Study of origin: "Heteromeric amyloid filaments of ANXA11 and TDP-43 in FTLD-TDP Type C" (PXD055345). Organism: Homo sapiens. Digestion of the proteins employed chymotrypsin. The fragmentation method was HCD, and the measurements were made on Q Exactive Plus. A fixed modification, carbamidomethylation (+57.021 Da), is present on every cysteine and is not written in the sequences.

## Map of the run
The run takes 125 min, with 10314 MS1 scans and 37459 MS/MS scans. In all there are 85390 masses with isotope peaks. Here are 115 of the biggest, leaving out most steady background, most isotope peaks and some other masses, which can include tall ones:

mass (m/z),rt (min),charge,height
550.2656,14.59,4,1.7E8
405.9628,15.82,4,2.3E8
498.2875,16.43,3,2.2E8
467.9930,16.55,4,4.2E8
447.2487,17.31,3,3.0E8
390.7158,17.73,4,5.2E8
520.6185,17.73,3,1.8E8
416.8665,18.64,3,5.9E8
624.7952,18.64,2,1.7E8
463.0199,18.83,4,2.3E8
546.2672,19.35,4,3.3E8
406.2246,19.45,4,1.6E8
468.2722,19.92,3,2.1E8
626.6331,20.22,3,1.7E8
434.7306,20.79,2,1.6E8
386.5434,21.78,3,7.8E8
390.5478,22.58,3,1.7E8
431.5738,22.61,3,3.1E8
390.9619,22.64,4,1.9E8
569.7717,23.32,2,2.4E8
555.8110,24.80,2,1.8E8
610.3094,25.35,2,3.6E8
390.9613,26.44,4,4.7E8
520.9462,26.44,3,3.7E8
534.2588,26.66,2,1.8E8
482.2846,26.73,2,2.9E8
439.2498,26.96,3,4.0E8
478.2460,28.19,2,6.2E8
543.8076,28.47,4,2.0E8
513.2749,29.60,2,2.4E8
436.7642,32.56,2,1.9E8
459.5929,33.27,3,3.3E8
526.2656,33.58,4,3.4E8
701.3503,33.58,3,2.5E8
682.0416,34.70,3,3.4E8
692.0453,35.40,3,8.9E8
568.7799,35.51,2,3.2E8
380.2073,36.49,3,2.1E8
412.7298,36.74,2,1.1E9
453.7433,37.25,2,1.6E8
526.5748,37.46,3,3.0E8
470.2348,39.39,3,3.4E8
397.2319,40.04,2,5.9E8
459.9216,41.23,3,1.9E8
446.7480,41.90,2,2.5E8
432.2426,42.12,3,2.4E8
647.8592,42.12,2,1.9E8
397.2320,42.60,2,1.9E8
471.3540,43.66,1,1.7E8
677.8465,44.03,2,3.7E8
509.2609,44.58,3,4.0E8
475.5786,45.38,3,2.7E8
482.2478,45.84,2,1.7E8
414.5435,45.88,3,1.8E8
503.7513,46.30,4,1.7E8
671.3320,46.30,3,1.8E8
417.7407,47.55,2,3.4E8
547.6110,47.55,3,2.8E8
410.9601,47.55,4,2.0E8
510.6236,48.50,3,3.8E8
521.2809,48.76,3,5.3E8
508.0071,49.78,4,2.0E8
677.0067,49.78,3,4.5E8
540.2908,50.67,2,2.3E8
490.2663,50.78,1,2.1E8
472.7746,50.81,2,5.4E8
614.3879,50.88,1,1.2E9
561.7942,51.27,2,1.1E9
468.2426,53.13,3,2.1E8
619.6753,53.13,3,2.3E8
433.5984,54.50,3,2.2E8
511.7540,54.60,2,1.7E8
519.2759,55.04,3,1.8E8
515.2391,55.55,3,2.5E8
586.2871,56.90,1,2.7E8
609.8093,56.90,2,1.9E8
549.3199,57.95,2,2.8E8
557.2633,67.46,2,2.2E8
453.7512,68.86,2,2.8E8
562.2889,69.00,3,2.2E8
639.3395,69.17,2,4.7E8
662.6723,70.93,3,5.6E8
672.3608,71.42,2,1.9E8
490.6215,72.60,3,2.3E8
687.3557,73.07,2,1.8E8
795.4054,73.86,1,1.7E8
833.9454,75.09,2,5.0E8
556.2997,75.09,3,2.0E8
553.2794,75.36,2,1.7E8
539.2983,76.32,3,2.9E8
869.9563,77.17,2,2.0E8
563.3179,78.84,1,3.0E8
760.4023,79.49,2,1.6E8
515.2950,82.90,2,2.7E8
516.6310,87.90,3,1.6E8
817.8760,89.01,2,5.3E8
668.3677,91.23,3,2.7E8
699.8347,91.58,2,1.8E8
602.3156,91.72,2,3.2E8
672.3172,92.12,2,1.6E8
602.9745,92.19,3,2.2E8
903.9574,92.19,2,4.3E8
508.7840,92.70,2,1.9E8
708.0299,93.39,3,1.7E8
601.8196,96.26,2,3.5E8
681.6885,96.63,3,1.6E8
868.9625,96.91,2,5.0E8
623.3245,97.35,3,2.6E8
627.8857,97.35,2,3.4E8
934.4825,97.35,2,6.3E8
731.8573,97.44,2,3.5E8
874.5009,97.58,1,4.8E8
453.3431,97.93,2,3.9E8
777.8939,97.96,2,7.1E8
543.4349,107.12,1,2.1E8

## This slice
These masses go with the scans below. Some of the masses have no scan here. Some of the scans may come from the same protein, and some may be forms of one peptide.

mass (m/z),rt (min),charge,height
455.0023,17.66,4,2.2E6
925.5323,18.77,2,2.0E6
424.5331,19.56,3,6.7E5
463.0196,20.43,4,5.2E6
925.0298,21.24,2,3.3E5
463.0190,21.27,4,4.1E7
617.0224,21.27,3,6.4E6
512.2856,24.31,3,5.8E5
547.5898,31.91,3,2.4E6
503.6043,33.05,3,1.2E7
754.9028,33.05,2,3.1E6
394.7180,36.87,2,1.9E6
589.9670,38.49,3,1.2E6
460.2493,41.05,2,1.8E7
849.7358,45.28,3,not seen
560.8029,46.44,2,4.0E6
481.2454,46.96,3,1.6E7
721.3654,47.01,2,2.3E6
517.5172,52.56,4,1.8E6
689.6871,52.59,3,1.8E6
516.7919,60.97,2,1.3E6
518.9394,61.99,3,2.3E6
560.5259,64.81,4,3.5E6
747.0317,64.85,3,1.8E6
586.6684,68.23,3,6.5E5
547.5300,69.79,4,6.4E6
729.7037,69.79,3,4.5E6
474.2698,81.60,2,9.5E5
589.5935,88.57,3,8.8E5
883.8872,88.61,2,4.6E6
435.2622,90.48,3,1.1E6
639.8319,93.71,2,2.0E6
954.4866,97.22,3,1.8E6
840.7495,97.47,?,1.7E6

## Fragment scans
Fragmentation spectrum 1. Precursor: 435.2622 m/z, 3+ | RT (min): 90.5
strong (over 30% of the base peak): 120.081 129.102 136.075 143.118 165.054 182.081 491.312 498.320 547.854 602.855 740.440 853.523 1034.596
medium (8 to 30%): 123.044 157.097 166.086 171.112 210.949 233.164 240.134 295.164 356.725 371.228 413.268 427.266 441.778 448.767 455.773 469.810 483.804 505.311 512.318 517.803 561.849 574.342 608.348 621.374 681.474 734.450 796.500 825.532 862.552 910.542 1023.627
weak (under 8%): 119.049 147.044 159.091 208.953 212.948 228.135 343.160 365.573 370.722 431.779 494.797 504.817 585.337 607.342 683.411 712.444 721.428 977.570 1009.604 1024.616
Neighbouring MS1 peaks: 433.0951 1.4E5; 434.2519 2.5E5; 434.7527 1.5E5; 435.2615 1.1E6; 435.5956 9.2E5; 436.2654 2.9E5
Rank 1: VGIGDKIRGILY [99%]
From: ATP synthase F(1) complex subunit gamma, mitochondrial (ATP5F1C, P36542)
Ion assignments:
129.102 a2
136.075 Y immonium
157.097 b2
182.081 y1
228.135 internal GIG
295.164 y2
343.160 internal GIGD
431.779 y7++
448.767 b9++
505.311 b10++
517.803 y9++
561.849 b11++
574.342 y10++
602.855 y11++
621.374 y5
683.411 b7
734.450 y6
862.552 y7
977.570 y8
1009.604 b10
1034.596 y9

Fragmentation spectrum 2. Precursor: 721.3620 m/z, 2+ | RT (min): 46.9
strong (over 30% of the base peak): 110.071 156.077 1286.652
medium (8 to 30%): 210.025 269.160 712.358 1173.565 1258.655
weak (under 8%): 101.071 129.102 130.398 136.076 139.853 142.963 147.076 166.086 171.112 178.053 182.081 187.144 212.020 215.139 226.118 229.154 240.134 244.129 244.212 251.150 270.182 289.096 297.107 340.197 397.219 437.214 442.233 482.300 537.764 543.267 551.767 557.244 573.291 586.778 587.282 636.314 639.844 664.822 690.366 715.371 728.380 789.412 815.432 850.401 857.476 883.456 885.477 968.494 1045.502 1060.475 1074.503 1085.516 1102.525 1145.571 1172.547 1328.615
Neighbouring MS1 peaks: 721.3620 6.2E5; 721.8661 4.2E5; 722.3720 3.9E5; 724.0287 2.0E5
Rank 1: IGVSSDRGLCGAIH [99%]
From: ATP synthase F(1) complex subunit gamma, mitochondrial (ATP5F1C, P36542)
Ion assignments:
110.071 H immonium
156.077 y1
171.112 b2
226.118 internal GVS-H2O
244.129 internal GVS
251.150 y2-H2O
269.160 y2
270.182 b3
289.096 internal CGA
340.197 y3
397.219 y4
442.233 y8++
543.267 y10++
551.767 b11++
557.244 y5
586.778 y11++
587.282 b12++
636.314 y12++
664.822 y13++
712.358 precursor-H2O++
715.371 b7
883.456 y8
885.477 b9
1045.502 b10
1085.516 y10
1102.525 b11
1145.571 a12
1172.547 y11
1173.565 b12
1258.655 a13
1286.652 b13

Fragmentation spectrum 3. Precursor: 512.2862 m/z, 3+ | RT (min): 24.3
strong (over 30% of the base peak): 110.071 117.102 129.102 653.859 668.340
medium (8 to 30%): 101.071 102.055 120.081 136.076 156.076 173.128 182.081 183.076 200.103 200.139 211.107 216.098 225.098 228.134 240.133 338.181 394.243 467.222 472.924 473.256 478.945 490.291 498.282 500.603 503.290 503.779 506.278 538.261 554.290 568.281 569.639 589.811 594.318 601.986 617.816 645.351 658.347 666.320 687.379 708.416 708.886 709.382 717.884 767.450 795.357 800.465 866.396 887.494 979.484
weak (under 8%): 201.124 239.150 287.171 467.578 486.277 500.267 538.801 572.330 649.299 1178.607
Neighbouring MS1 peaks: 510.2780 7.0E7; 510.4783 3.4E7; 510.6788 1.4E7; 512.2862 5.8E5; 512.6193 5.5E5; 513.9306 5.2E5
Rank 1: VQKAKLAEQAERY as its M+1 isotope [99%]
From: 14-3-3 protein beta/alpha (YWHAB, P31946) (or a close relative)
Ion assignments:
101.071 Q immonium
102.055 E immonium
136.076 Y immonium
182.081 y1
200.139 a2
211.107 b2-NH3
228.134 b2
338.181 y2
467.222 y3
506.278 precursor-NH3+++
538.261 y4
554.290 y9++
589.811 y10++
645.351 y11-NH3++
649.299 y5-NH3
653.859 y11++
666.320 y5
708.886 y12-H2O++
709.382 y12-NH3++
717.884 y12++
795.357 y6
866.396 y7
979.484 y8
1178.607 y10

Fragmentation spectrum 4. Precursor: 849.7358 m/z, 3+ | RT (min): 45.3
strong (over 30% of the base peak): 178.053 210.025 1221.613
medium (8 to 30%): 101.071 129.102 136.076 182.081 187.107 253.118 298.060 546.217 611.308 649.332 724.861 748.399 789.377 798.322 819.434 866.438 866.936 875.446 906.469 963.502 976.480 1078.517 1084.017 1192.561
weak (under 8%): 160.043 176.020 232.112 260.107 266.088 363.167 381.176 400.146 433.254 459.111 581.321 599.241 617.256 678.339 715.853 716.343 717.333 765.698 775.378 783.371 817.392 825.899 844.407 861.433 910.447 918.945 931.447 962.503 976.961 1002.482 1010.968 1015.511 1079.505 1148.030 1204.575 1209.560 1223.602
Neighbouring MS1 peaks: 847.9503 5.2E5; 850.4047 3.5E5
Rank 1: RYLSEVASGDNKQTTVSN(deam)SQQAY [95%]
From: 14-3-3 protein beta/alpha (YWHAB, P31946)
Ion assignments:
101.071 Q immonium
136.076 Y immonium
182.081 y1
187.107 internal VS
253.118 y2
363.167 y3-H2O
381.176 y3
433.254 b3
649.332 b5
678.339 y12++
715.853 b13-H2O++
716.343 b13-NH3++
724.861 b13++
748.399 b6
775.378 b14++
798.322 y7
817.392 b15-NH3++
819.434 b7
825.899 b15++
866.438 b16-H2O++
866.936 b16-NH3++
875.446 b16++
906.469 b8
910.447 b17-NH3++
918.945 b17++
963.502 b9
976.480 b18++
1010.968 b19-H2O++
1078.517 b10
1084.017 b20++
1148.030 b21++
1192.561 b11
1209.560 y11-H2O

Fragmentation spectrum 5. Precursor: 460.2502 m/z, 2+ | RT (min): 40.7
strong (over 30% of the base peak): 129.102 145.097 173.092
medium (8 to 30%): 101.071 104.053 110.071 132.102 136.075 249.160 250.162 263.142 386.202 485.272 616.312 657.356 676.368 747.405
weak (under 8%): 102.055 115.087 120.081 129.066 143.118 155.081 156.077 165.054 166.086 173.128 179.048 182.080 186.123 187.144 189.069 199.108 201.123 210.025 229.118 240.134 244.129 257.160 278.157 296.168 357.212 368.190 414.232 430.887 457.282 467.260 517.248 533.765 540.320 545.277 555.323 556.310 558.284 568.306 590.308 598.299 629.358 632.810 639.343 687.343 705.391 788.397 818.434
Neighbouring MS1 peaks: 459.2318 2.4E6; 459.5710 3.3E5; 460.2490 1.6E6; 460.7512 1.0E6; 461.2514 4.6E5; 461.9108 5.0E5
Rank 1: TAAGKEVML [99%]
From: ATP synthase F(1) complex subunit gamma, mitochondrial (ATP5F1C, P36542)
Ion assignments:
101.071 internal AG-CO
102.055 E immonium
104.053 M immonium
129.066 internal AG
132.102 y1
145.097 a2
155.081 b2-H2O
173.092 b2
186.123 internal GK
201.123 internal EV-CO
229.118 internal EV
244.129 b3
257.160 internal AGK
263.142 y2
357.212 internal KEV
386.202 internal AGKE
414.232 internal GKEV
558.284 b6
629.358 a7
639.343 b7-H2O
657.356 b7
676.368 y6
747.405 y7
788.397 b8

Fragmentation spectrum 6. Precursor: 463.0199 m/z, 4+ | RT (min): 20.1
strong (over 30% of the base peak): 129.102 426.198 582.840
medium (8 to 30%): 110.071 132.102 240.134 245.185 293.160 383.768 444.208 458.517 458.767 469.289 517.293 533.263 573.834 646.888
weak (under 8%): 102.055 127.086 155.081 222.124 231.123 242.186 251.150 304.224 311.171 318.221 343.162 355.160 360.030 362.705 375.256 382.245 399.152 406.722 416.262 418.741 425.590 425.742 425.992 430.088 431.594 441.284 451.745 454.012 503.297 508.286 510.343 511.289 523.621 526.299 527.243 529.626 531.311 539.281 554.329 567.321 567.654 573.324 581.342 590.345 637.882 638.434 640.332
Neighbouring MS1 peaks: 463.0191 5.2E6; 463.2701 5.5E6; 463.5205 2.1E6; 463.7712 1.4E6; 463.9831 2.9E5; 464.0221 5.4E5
Rank 1: EKADIKGPEDKKKHLL [99%]
From: ATP synthase F(1) complex subunit gamma, mitochondrial (ATP5F1C, P36542)
Ion assignments:
102.055 a1
110.071 H immonium
127.086 internal GP-CO
132.102 y1
155.081 internal GP
240.134 b2-H2O
242.186 internal IK
245.185 y2
251.150 internal HL
311.171 b3-H2O
362.705 b7-H2O++
375.256 y6-NH3++
382.245 y3
383.768 y6++
399.152 internal GPED
426.198 b4-H2O
431.594 y11+++
441.284 y7++
444.208 b4
458.517 precursor-H2O++++
458.767 precursor-NH3++++
469.289 y12+++
510.343 y4
531.311 y14+++
533.263 b10-H2O++
539.281 b5-H2O
554.329 y9++
573.324 b15+++
573.834 y10-H2O++
582.840 y10++
637.882 y11-H2O++
638.434 y5
646.888 y11++

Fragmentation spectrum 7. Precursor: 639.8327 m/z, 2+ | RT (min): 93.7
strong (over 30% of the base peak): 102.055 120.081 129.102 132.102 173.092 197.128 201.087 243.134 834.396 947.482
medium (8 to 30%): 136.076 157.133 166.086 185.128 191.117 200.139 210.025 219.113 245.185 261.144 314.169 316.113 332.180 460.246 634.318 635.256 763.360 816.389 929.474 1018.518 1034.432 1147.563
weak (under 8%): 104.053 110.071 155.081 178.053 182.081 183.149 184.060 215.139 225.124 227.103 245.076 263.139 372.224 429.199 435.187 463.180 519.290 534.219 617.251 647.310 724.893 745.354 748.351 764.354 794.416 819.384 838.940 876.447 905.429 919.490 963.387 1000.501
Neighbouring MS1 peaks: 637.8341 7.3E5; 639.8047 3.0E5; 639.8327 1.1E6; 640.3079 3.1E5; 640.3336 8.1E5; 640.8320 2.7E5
Rank 1: AKTAFDEAIAEL [99%]
From: 14-3-3 protein beta/alpha (YWHAB, P31946) (or a close relative)
Ion assignments:
102.055 E immonium
120.081 F immonium
132.102 y1
155.081 internal TA-H2O
157.133 internal AI-CO
173.092 internal TA
185.128 internal AI
191.117 internal AF-CO
200.139 b2
201.087 internal EA
219.113 internal AF
243.134 y2-H2O
245.076 internal DE
261.144 y2
314.169 y3-H2O
316.113 internal DEA
332.180 y3
372.224 b4
429.199 internal DEAI
435.187 internal TAFD
463.180 internal AFDE
519.290 b5
634.318 b6
745.354 b7-H2O
763.360 b7
816.389 b8-H2O
834.396 b8
919.490 a9
929.474 b9-H2O
947.482 b9
1000.501 b10-H2O
1018.518 b10
1147.563 b11

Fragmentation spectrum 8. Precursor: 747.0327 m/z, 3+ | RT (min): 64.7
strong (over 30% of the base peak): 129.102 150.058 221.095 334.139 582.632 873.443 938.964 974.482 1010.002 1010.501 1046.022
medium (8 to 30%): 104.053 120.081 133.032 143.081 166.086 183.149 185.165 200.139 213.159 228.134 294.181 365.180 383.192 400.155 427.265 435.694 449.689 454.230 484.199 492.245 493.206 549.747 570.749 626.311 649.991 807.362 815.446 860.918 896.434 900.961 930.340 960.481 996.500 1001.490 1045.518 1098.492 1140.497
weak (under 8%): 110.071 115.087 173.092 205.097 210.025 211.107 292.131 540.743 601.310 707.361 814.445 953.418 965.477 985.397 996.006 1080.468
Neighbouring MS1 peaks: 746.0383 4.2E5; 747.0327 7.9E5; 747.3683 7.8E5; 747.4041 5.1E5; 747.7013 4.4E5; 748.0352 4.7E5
Rank 1: VQKAKLAEQAERYDDMAAAM [90%]
From: 14-3-3 protein beta/alpha (YWHAB, P31946)
Ion assignments:
104.053 M immonium
115.087 internal AA-CO
143.081 internal AA
150.058 y1
200.139 a2
211.107 b2-NH3
221.095 y2
228.134 b2
292.131 y3
427.265 b4
873.443 b15++
938.964 b16++
965.477 b17-H2O++
974.482 b17++
1001.490 b18-NH3++
1010.002 b18++
1010.501 b18++ isotope
1045.518 b19++
1046.022 b19++ isotope

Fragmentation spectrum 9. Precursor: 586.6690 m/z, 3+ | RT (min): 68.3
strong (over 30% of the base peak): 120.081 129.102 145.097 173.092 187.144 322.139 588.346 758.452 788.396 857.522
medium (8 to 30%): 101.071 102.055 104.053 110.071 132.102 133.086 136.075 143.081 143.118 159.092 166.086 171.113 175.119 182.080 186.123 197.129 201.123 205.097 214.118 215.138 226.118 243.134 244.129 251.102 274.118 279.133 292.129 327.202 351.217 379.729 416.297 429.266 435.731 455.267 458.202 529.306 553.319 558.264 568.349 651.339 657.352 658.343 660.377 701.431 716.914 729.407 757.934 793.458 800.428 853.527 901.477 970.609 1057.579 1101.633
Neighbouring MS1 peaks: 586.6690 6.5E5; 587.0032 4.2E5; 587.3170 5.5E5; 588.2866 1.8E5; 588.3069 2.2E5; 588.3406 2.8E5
Compared with scan 5, this peptide measures about 838.50 Da heavier. Recurring here: that scan's b2, b3, b7 and b8. Moved by the same mass: that scan's y1 to 970.609 (y9 here), y2 to 1101.633 (y10 here).
Rank 1: TAAGKEVMLVGIGDKIR [99%]
From: ATP synthase F(1) complex subunit gamma, mitochondrial (ATP5F1C, P36542)
Ion assignments:
102.055 E immonium
104.053 M immonium
143.081 internal AA
143.118 internal GI-CO
145.097 a2
171.113 internal GI
173.092 b2
175.119 y1
186.123 internal GK
226.118 b3-H2O
244.129 b3
327.202 internal VGIG
351.217 y6++
379.729 y7++
416.297 y3
429.266 y8++
529.306 y15+++
588.346 y5
657.352 b7
701.431 y6
757.934 y14++
758.452 y7
788.396 b8
793.458 y15++
857.522 y8
901.477 b9
970.609 y9
1057.579 b11
1101.633 y10

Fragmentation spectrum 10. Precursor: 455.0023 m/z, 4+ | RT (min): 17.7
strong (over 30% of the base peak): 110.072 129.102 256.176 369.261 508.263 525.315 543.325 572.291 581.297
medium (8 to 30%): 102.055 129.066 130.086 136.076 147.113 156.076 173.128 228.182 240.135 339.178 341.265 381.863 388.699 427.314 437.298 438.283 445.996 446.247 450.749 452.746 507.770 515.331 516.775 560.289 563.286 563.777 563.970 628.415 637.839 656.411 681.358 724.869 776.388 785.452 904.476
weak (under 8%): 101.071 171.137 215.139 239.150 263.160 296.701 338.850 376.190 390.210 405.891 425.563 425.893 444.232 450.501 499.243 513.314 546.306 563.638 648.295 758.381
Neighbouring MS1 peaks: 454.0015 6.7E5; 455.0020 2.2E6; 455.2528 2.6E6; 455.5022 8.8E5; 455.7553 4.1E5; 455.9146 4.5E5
Rank 1: RVISSIEQKTERNEK [99%]
From: 14-3-3 protein beta/alpha (YWHAB, P31946)
Ion assignments:
101.071 Q immonium
102.055 E immonium
129.102 y1-H2O
130.086 y1-NH3
147.113 y1
228.182 a2
239.150 b2-NH3
256.176 b2
263.160 b5-H2O++
341.265 a3
369.261 b3
388.699 y6++
425.563 y10+++
425.893 y10+++ isotope
438.283 b4-H2O
444.232 y7-NH3++
450.501 precursor-H2O++++
450.749 precursor-NH3++++
452.746 y7++
507.770 y8-H2O++
508.263 y8-NH3++
515.331 a5
516.775 y8++
525.315 b5-H2O
543.325 b5
546.306 y4
572.291 y9-H2O++
581.297 y9++
628.415 a6
637.839 y10++
656.411 b6
681.358 y11++
724.869 y12++
758.381 y6-H2O
776.388 y6
785.452 b7
904.476 y7

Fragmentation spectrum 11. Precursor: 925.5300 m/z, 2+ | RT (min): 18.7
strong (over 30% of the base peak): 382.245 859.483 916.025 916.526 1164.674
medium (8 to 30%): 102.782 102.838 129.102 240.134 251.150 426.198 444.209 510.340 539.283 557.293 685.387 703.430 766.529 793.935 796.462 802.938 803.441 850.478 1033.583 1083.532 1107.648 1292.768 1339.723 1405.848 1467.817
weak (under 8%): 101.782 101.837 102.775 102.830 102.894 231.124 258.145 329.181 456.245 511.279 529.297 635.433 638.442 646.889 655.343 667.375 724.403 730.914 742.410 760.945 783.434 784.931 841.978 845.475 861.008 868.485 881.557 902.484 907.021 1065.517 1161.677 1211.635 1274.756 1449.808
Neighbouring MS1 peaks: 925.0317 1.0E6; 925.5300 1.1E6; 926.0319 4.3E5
Rank 1: EKADIKGPEDKKKHLL as its M+1 isotope [99%]
From: ATP synthase F(1) complex subunit gamma, mitochondrial (ATP5F1C, P36542)
Ion assignments:
240.134 b2-H2O
251.150 internal HL
258.145 b2
329.181 b3
382.245 y3
426.198 b4-H2O
444.209 b4
510.340 y4
529.297 a5
539.283 b5-H2O
557.293 b5
646.889 y11++
667.375 b6-H2O
685.387 b6
703.430 y12++
724.403 b7-H2O
742.410 b7
760.945 y13++
766.529 y6
793.935 b14-H2O++
796.462 y14++
802.938 b14++
803.441 b14++ isotope
850.478 b15-H2O++
859.483 b15++
881.557 y7
916.025 precursor-H2O++
916.526 precursor-NH3++
1065.517 b10-H2O
1083.532 b10
1107.648 y9
1164.674 y10
1211.635 b11
1274.756 y11-H2O
1292.768 y11
1339.723 b12
1405.848 y12
1449.808 b13-H2O
1467.817 b13

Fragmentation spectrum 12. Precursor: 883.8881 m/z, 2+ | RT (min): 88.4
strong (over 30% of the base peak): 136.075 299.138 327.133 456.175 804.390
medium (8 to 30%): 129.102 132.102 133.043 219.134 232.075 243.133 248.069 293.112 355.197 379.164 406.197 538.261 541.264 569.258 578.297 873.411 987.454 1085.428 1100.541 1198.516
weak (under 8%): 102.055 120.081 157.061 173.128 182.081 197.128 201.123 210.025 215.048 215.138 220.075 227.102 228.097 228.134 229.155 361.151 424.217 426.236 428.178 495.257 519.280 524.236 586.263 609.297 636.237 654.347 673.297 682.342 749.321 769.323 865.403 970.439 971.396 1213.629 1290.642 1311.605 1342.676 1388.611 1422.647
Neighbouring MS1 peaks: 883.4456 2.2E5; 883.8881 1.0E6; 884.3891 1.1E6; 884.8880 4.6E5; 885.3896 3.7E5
Rank 1: YYEILNS(ph)PEKACSL [99%]
From: 14-3-3 protein beta/alpha (YWHAB, P31946) (or a close relative)
Ion assignments:
102.055 E immonium
132.102 y1
133.043 C(cam) immonium
136.075 Y immonium
201.123 y2-H2O
215.138 internal EI-CO
219.134 y2
220.075 internal CS-CO
227.102 internal PE
228.134 internal LN
232.075 internal AC
243.133 internal EI
248.069 internal CS
293.112 internal YE
299.138 a2
327.133 b2
355.197 internal PEK
361.151 y3-H2O
379.164 y3
406.197 internal YEI
426.236 internal PEKA
428.178 a3
456.175 b3
519.280 internal YEIL
541.264 a4
569.258 b4
578.297 y5
586.263 internal PEKAC
654.347 a5
673.297 internal PEKACS
682.342 b5
804.390 y7
865.403 b7-H3PO4
873.411 y8-H3PO4
971.396 y8
987.454 y9-H3PO4
1085.428 y9
1100.541 y10-H3PO4
1198.516 y10
1213.629 y11-H3PO4
1290.642 b11-H3PO4
1311.605 y11
1342.676 y12-H3PO4
1388.611 b11

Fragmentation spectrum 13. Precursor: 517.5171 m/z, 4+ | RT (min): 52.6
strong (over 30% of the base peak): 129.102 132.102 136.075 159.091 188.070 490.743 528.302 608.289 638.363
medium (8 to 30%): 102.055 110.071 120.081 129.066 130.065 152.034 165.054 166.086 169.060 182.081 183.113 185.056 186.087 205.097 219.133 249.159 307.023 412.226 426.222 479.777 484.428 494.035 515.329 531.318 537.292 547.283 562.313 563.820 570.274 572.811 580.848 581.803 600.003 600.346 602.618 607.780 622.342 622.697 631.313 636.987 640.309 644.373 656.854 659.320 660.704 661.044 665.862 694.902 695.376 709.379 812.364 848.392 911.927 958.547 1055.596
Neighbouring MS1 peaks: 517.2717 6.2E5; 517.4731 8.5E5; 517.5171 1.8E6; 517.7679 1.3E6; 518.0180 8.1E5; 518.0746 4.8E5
Rank 1: KAVTEQGHELSNEERNLL [90%]
From: 14-3-3 protein beta/alpha (YWHAB, P31946)
Ion assignments:
102.055 E immonium
110.071 H immonium
132.102 y1
183.113 b2-NH3
426.222 b8++
490.743 b9++
515.329 y4
547.283 b10++
570.274 b15+++
608.289 b16+++
644.373 y5
911.927 b16++

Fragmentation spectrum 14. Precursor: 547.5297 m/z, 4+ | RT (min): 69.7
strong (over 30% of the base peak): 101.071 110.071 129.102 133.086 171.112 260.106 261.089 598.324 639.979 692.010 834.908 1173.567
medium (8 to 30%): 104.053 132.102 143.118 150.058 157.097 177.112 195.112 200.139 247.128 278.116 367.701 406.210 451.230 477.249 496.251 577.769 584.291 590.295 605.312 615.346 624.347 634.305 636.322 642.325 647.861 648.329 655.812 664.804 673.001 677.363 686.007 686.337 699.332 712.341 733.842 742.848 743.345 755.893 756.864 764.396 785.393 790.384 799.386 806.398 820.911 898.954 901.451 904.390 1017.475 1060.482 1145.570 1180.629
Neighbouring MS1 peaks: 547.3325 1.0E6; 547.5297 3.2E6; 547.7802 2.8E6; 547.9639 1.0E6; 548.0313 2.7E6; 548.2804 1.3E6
Relative to scan 2, this peptide measures about 745.38 Da heavier. The peaks in common include that scan's b2 and b12. Moved by the same mass: scan 2's y1 to 901.451 (y8 here).
Rank 1: IGVSSDRGLCGAIHSSIAKQM [99%]
From: ATP synthase F(1) complex subunit gamma, mitochondrial (ATP5F1C, P36542)
Ion assignments:
101.071 Q immonium
104.053 M immonium
110.071 H immonium
143.118 a2
150.058 y1
171.112 b2
260.106 y2-H2O
261.089 y2-NH3
278.116 y2
406.210 y3
451.230 y8++
477.249 y4
639.979 y18+++
673.001 y19+++
677.363 y6
692.010 y20+++
764.396 y7
790.384 b16-H2O++
799.386 b16++
901.451 y8
1145.570 a12
1173.567 b12

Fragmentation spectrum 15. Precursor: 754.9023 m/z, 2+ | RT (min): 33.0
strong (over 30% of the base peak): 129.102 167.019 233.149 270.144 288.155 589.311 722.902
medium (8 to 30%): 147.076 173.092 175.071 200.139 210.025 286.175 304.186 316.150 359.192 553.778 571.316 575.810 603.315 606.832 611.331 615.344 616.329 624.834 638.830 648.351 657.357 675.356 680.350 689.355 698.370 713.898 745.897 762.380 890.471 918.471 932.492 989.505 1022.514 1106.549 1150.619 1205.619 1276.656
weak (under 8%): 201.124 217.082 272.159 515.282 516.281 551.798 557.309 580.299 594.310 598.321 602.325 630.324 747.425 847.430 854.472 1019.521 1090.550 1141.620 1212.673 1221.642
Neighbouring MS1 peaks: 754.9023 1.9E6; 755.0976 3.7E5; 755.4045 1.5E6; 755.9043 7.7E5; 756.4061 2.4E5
Rank 1: SSIAKQM(ox)KSEVATL [99%]
From: ATP synthase F(1) complex subunit gamma, mitochondrial (ATP5F1C, P36542)
Ion assignments:
147.076 a2
173.092 internal AT
175.071 b2
200.139 internal AK
201.124 internal SI
217.082 internal SE
233.149 y2
270.144 b3-H2O
272.159 internal SIA
286.175 y3-H2O
288.155 b3
304.186 y3
316.150 internal SEV
359.192 b4
553.778 b10++
575.810 y10++
594.310 b11-H2O++
598.321 b6-NH3
602.325 y11-H2O++
603.315 b11++
611.331 y11++
615.344 b6
630.324 b12-NH3++
638.830 b12++
680.350 b13-H2O++
689.355 b13++
722.902 precursor-CH4SO++
745.897 precursor-H2O++
747.425 y7
762.380 b7
890.471 b8
1022.514 y9
1106.549 b10
1141.620 b11-CH4SO
1150.619 y10
1205.619 b11
1221.642 y11
1276.656 b12

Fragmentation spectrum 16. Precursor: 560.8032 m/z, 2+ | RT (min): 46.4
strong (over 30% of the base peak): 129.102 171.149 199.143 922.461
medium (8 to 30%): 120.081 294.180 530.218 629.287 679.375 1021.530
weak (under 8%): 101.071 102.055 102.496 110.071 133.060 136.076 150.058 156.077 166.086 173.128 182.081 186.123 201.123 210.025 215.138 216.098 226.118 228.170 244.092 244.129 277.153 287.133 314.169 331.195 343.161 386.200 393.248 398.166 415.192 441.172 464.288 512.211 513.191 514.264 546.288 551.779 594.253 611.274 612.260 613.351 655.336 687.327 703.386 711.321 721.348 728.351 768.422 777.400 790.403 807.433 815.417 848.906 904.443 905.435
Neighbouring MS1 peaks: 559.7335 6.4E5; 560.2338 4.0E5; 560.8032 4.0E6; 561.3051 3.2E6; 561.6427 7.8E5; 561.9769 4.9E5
Rank 1: VVDQSQAVKF [99%]
From: Scaffold protein ILK (ILK, Q13418)
Ion assignments:
101.071 Q immonium
120.081 F immonium
166.086 y1
171.149 a2
199.143 b2
216.098 internal QS
228.170 internal VK
244.092 internal DQ
277.153 y2-NH3
287.133 internal SQA
294.180 y2
314.169 b3
343.161 internal VDQ
386.200 internal SQAV
393.248 y3
415.192 internal QSQA
464.288 y4
679.375 y6
728.351 b7
790.403 y7-NH3
807.433 y7
904.443 y8-H2O
905.435 y8-NH3
922.461 y8
1021.530 y9

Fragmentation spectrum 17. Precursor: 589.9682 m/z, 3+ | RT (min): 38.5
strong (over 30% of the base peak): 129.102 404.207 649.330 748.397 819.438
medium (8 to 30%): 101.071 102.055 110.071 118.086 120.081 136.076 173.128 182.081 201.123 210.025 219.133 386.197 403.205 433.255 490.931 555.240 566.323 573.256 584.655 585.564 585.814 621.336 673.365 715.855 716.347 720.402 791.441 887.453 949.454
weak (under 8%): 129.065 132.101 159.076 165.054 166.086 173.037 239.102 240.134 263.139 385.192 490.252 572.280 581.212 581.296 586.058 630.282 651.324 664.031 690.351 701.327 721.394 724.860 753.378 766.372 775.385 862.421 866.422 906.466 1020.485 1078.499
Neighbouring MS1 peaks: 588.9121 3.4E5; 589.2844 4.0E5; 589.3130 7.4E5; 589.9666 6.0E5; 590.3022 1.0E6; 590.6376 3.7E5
Against scan 4, the neutral mass is about 779.30 Da lighter. Shared peaks include that scan's b3, b5, b6, b7, b8, b13++ and b14++.
Rank 1: RYLSEVASGDNKQTTV [99%]
From: 14-3-3 protein beta/alpha (YWHAB, P31946)
Ion assignments:
101.071 Q immonium
102.055 E immonium
118.086 y1
136.076 Y immonium
159.076 internal AS
201.123 y2-H2O
219.133 y2
403.205 y7++
433.255 b3
621.336 a5
649.330 b5
715.855 b13-H2O++
716.347 b13-NH3++
720.402 a6
724.860 b13++
748.397 b6
766.372 b14-H2O++
775.385 b14++
791.441 a7
819.438 b7
862.421 y8
906.466 b8
949.454 y9
1020.485 y10

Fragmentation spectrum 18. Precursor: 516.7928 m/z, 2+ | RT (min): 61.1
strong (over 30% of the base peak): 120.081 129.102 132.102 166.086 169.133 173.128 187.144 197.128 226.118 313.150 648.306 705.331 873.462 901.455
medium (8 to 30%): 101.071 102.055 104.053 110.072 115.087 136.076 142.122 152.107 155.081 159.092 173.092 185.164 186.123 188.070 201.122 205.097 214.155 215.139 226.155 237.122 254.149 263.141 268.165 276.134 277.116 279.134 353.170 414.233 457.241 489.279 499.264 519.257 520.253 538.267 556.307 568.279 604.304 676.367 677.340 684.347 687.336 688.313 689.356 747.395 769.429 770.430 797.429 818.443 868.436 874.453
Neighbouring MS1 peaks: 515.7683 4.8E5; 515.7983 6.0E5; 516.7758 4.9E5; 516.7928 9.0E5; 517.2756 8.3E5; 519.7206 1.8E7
Against scan 5, the neutral mass is about 113.09 Da heavier. The peaks in common include scan 5's y1, y2, y6 and y7. Moved by the same mass: scan 5's b7 to 770.430 (b8 here).
Rank 1: LTAAGKEVML [99%]
From: ATP synthase F(1) complex subunit gamma, mitochondrial (ATP5F1C, P36542)
Ion assignments:
102.055 E immonium
104.053 M immonium
132.102 y1
187.144 a2
197.128 b2-H2O
215.139 b2
263.141 y2
268.165 b3-H2O
414.233 b5
676.367 y6
747.395 y7
770.430 b8
818.443 y8

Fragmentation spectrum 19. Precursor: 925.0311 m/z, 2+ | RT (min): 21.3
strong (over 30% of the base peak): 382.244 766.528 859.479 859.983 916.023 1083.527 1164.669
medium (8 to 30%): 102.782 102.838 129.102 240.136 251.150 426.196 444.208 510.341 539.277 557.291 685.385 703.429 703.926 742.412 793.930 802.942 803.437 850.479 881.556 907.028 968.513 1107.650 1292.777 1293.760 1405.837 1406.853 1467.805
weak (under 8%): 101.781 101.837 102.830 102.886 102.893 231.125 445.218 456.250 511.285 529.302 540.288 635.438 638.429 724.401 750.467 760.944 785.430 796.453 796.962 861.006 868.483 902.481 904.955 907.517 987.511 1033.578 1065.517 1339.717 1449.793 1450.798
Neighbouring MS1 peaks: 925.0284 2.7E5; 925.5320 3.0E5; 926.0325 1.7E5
Same neutral mass as scan 6, at another charge. Recurring here: that scan's b4, y3, y4 and y5.
Rank 1: EKADIKGPEDKKKHLL [99%]
From: ATP synthase F(1) complex subunit gamma, mitochondrial (ATP5F1C, P36542)
Ion assignments:
240.136 b2-H2O
251.150 internal HL
382.244 y3
426.196 b4-H2O
444.208 b4
510.341 y4
539.277 b5-H2O
557.291 b5
638.429 y5
685.385 b6
703.429 y12++
703.926 y12++ isotope
724.401 b7-H2O
742.412 b7
760.944 y13++
766.528 y6
793.930 b14-H2O++
796.453 y14++
802.942 b14++
803.437 b14++ isotope
850.479 b15-H2O++
859.479 b15++
859.983 b15++ isotope
881.556 y7
916.023 precursor-H2O++
968.513 b9
1065.517 b10-H2O
1083.527 b10
1107.650 y9
1164.669 y10
1292.777 y11
1339.717 b12
1405.837 y12
1449.793 b13-H2O
1450.798 b13-NH3
1467.805 b13

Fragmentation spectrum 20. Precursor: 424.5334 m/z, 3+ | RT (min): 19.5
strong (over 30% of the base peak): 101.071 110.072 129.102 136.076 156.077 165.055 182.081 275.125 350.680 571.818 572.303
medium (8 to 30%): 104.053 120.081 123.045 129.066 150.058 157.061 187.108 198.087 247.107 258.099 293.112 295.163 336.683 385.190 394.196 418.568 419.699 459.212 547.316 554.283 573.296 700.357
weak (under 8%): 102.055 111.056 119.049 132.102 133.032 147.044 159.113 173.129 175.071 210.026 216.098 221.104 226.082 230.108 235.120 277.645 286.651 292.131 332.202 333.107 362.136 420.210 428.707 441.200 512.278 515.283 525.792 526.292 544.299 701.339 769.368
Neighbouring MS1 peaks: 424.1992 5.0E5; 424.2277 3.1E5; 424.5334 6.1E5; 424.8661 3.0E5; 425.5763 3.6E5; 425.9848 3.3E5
Rank 1: HHPSLQSSSQY as its M+1 isotope [99%]
From: Serine/threonine-protein kinase PAK 5 (PAK5, Q9P286)
Ion assignments:
101.071 Q immonium
110.072 H immonium
136.076 Y immonium
157.061 internal SS-H2O
175.071 internal SS
182.081 y1
198.087 internal QS-H2O
216.098 internal QS
221.104 b4-H2O++
230.108 b4++
235.120 internal HP
275.125 b2
277.645 b5-H2O++
286.651 b5++
292.131 y2-H2O
293.112 y2-NH3
350.680 b6++
385.190 b7-H2O++
394.196 b7++
428.707 b8-H2O++
441.200 b4-H2O
459.212 b4
554.283 b5-H2O
700.357 b6
769.368 b7-H2O

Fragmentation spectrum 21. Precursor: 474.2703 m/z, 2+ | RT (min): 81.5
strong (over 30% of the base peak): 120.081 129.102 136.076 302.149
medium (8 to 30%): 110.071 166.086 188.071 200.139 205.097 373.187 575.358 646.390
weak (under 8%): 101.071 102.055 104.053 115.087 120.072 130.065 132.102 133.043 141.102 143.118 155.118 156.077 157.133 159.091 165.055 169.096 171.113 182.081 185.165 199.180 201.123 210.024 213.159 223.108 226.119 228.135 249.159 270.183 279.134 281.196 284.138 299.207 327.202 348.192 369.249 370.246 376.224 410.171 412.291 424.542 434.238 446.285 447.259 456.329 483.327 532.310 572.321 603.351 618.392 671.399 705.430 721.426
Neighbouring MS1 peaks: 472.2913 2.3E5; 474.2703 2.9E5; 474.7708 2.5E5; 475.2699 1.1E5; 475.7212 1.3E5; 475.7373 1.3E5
Rank 1: AKVLYAPW [99%]
From: Major facilitator superfamily domain-containing protein 3 (MFSD3, Q96ES6)
Ion assignments:
136.076 Y immonium
159.091 W immonium
200.139 b2
205.097 y1
281.196 b3-H2O
284.138 y2-H2O
299.207 b3
302.149 y2
348.192 internal LYA
373.187 y3
376.224 internal VLY
412.291 b4
447.259 internal VLYA
575.358 b5
618.392 a6
646.390 b6

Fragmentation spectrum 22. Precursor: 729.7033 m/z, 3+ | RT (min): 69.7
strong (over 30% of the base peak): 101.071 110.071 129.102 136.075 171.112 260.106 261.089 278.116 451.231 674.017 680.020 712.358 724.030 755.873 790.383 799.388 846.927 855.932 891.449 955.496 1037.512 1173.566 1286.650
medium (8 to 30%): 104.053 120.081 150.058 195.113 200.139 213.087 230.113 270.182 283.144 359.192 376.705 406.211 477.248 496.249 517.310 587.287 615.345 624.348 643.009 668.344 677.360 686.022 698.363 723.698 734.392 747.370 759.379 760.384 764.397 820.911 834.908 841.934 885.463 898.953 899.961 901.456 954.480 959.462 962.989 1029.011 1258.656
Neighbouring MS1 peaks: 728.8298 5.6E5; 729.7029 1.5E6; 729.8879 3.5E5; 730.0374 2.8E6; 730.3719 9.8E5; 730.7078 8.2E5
Same neutral mass as scan 14, at another charge and at about the same time. The peaks in common include that scan's y1, y2, y3, y4, y6, y7, y8 and y8++.
Rank 1: IGVSSDRGLCGAIHSSIAKQM [99%]
From: ATP synthase F(1) complex subunit gamma, mitochondrial (ATP5F1C, P36542)
Ion assignments:
101.071 Q immonium
104.053 M immonium
110.071 H immonium
150.058 y1
171.112 b2
200.139 internal AK
260.106 y2-H2O
261.089 y2-NH3
270.182 b3
278.116 y2
359.192 internal SSIA
406.211 y3
451.231 y8++
477.248 y4
587.287 b12++
677.360 y6
712.358 b14++
723.698 precursor-H2O+++
724.030 precursor-NH3+++
747.370 y7-NH3
755.873 b15++
764.397 y7
790.383 b16-H2O++
799.388 b16++
846.927 b17-H2O++
855.932 b17++
891.449 b18++
901.456 y8
955.496 b19++
959.462 y18++
1037.512 y20++
1173.566 b12
1258.656 a13
1286.650 b13

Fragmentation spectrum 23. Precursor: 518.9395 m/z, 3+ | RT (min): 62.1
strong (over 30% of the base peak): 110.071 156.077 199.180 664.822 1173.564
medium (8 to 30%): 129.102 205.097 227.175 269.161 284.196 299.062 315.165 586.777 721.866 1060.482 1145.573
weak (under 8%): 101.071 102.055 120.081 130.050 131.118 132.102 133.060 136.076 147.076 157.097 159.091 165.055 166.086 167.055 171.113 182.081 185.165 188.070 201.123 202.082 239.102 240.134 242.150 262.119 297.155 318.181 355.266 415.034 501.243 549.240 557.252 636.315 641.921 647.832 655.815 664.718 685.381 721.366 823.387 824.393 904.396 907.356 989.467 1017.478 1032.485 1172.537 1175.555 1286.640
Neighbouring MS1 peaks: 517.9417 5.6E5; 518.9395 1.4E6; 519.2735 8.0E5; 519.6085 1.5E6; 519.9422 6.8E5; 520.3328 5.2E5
Relative to scan 2, the neutral mass is about 113.09 Da heavier. Recurring here: scan 2's y1, y2, y5, y11, y11++, y12++ and y13++. Moved by the same mass: scan 2's b2 to 284.196 (b3 here), b12 to 1286.640 (b13 here).
Rank 1: LIGVSSDRGLCGAIH [99%]
From: ATP synthase F(1) complex subunit gamma, mitochondrial (ATP5F1C, P36542)
Ion assignments:
110.071 H immonium
129.102 internal GV-CO
156.077 y1
157.097 internal GV
171.113 internal IG
199.180 a2
227.175 b2
242.150 internal GAI
269.161 y2
284.196 b3
557.252 y5
586.777 y11++
636.315 y12++
655.815 y13-H2O++
664.822 y13++
721.366 y14++
721.866 y14++ isotope
1172.537 y11
1286.640 b13

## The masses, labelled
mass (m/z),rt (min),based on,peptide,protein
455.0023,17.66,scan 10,RVISSIEQKTERNEK,YWHAB
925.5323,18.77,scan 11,EKADIKGPEDKKKHLL as its M+1 isotope,ATP5F1C
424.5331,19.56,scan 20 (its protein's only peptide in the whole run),HHPSLQSSSQY as its M+1 isotope,PAK5 (rests on one peptide)
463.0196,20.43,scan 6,EKADIKGPEDKKKHLL,ATP5F1C
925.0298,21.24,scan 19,EKADIKGPEDKKKHLL,ATP5F1C
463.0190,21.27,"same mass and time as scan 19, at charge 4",EKADIKGPEDKKKHLL,ATP5F1C
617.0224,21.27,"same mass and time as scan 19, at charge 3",EKADIKGPEDKKKHLL,ATP5F1C
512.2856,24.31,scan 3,VQKAKLAEQAERY as its M+1 isotope,YWHAB (or a close relative)
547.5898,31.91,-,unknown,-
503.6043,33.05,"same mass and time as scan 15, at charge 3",SSIAKQM(ox)KSEVATL,ATP5F1C
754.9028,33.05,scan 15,SSIAKQM(ox)KSEVATL,ATP5F1C
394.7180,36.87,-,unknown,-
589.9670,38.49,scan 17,RYLSEVASGDNKQTTV,YWHAB
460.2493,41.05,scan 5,TAAGKEVML,ATP5F1C
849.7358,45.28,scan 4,RYLSEVASGDNKQTTVSN(deam)SQQAY,YWHAB
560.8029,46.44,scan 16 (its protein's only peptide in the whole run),VVDQSQAVKF,ILK (rests on one peptide)
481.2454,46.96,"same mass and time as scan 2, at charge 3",IGVSSDRGLCGAIH,ATP5F1C
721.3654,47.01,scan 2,IGVSSDRGLCGAIH,ATP5F1C
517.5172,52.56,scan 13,KAVTEQGHELSNEERNLL,YWHAB
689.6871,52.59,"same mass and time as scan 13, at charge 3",KAVTEQGHELSNEERNLL,YWHAB
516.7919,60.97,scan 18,LTAAGKEVML,ATP5F1C
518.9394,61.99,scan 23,LIGVSSDRGLCGAIH,ATP5F1C
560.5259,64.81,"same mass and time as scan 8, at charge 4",VQKAKLAEQAERYDDMAAAM,YWHAB
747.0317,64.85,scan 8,VQKAKLAEQAERYDDMAAAM,YWHAB
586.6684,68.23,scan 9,TAAGKEVMLVGIGDKIR,ATP5F1C
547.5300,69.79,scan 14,IGVSSDRGLCGAIHSSIAKQM,ATP5F1C
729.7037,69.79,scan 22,IGVSSDRGLCGAIHSSIAKQM,ATP5F1C
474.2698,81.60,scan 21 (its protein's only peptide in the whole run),AKVLYAPW,MFSD3 (rests on one peptide)
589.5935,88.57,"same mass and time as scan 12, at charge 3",YYEILNS(ph)PEKACSL,YWHAB (or a close relative)
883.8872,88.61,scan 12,YYEILNS(ph)PEKACSL,YWHAB (or a close relative)
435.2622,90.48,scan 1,VGIGDKIRGILY,ATP5F1C
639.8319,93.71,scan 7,AKTAFDEAIAEL,YWHAB (or a close relative)
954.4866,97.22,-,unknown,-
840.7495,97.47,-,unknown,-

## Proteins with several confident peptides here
- Scans 1, 2, 5, 6, 9, 11, 14, 15, 18, 19, 22 and 23: 9 peptides of ATP synthase F(1) complex subunit gamma, mitochondrial (ATP5F1C, P36542). These scans cover residues 78-142 of its 298 residues.
- Scans 3, 4, 7, 8, 10, 12, 13 and 17: 8 peptides of 14-3-3 protein beta/alpha (YWHAB, P31946). These scans cover residues 9-46, 62-76, 129-151 and 180-205 of its 246 residues. 3 of the peptides could also come from a close relative.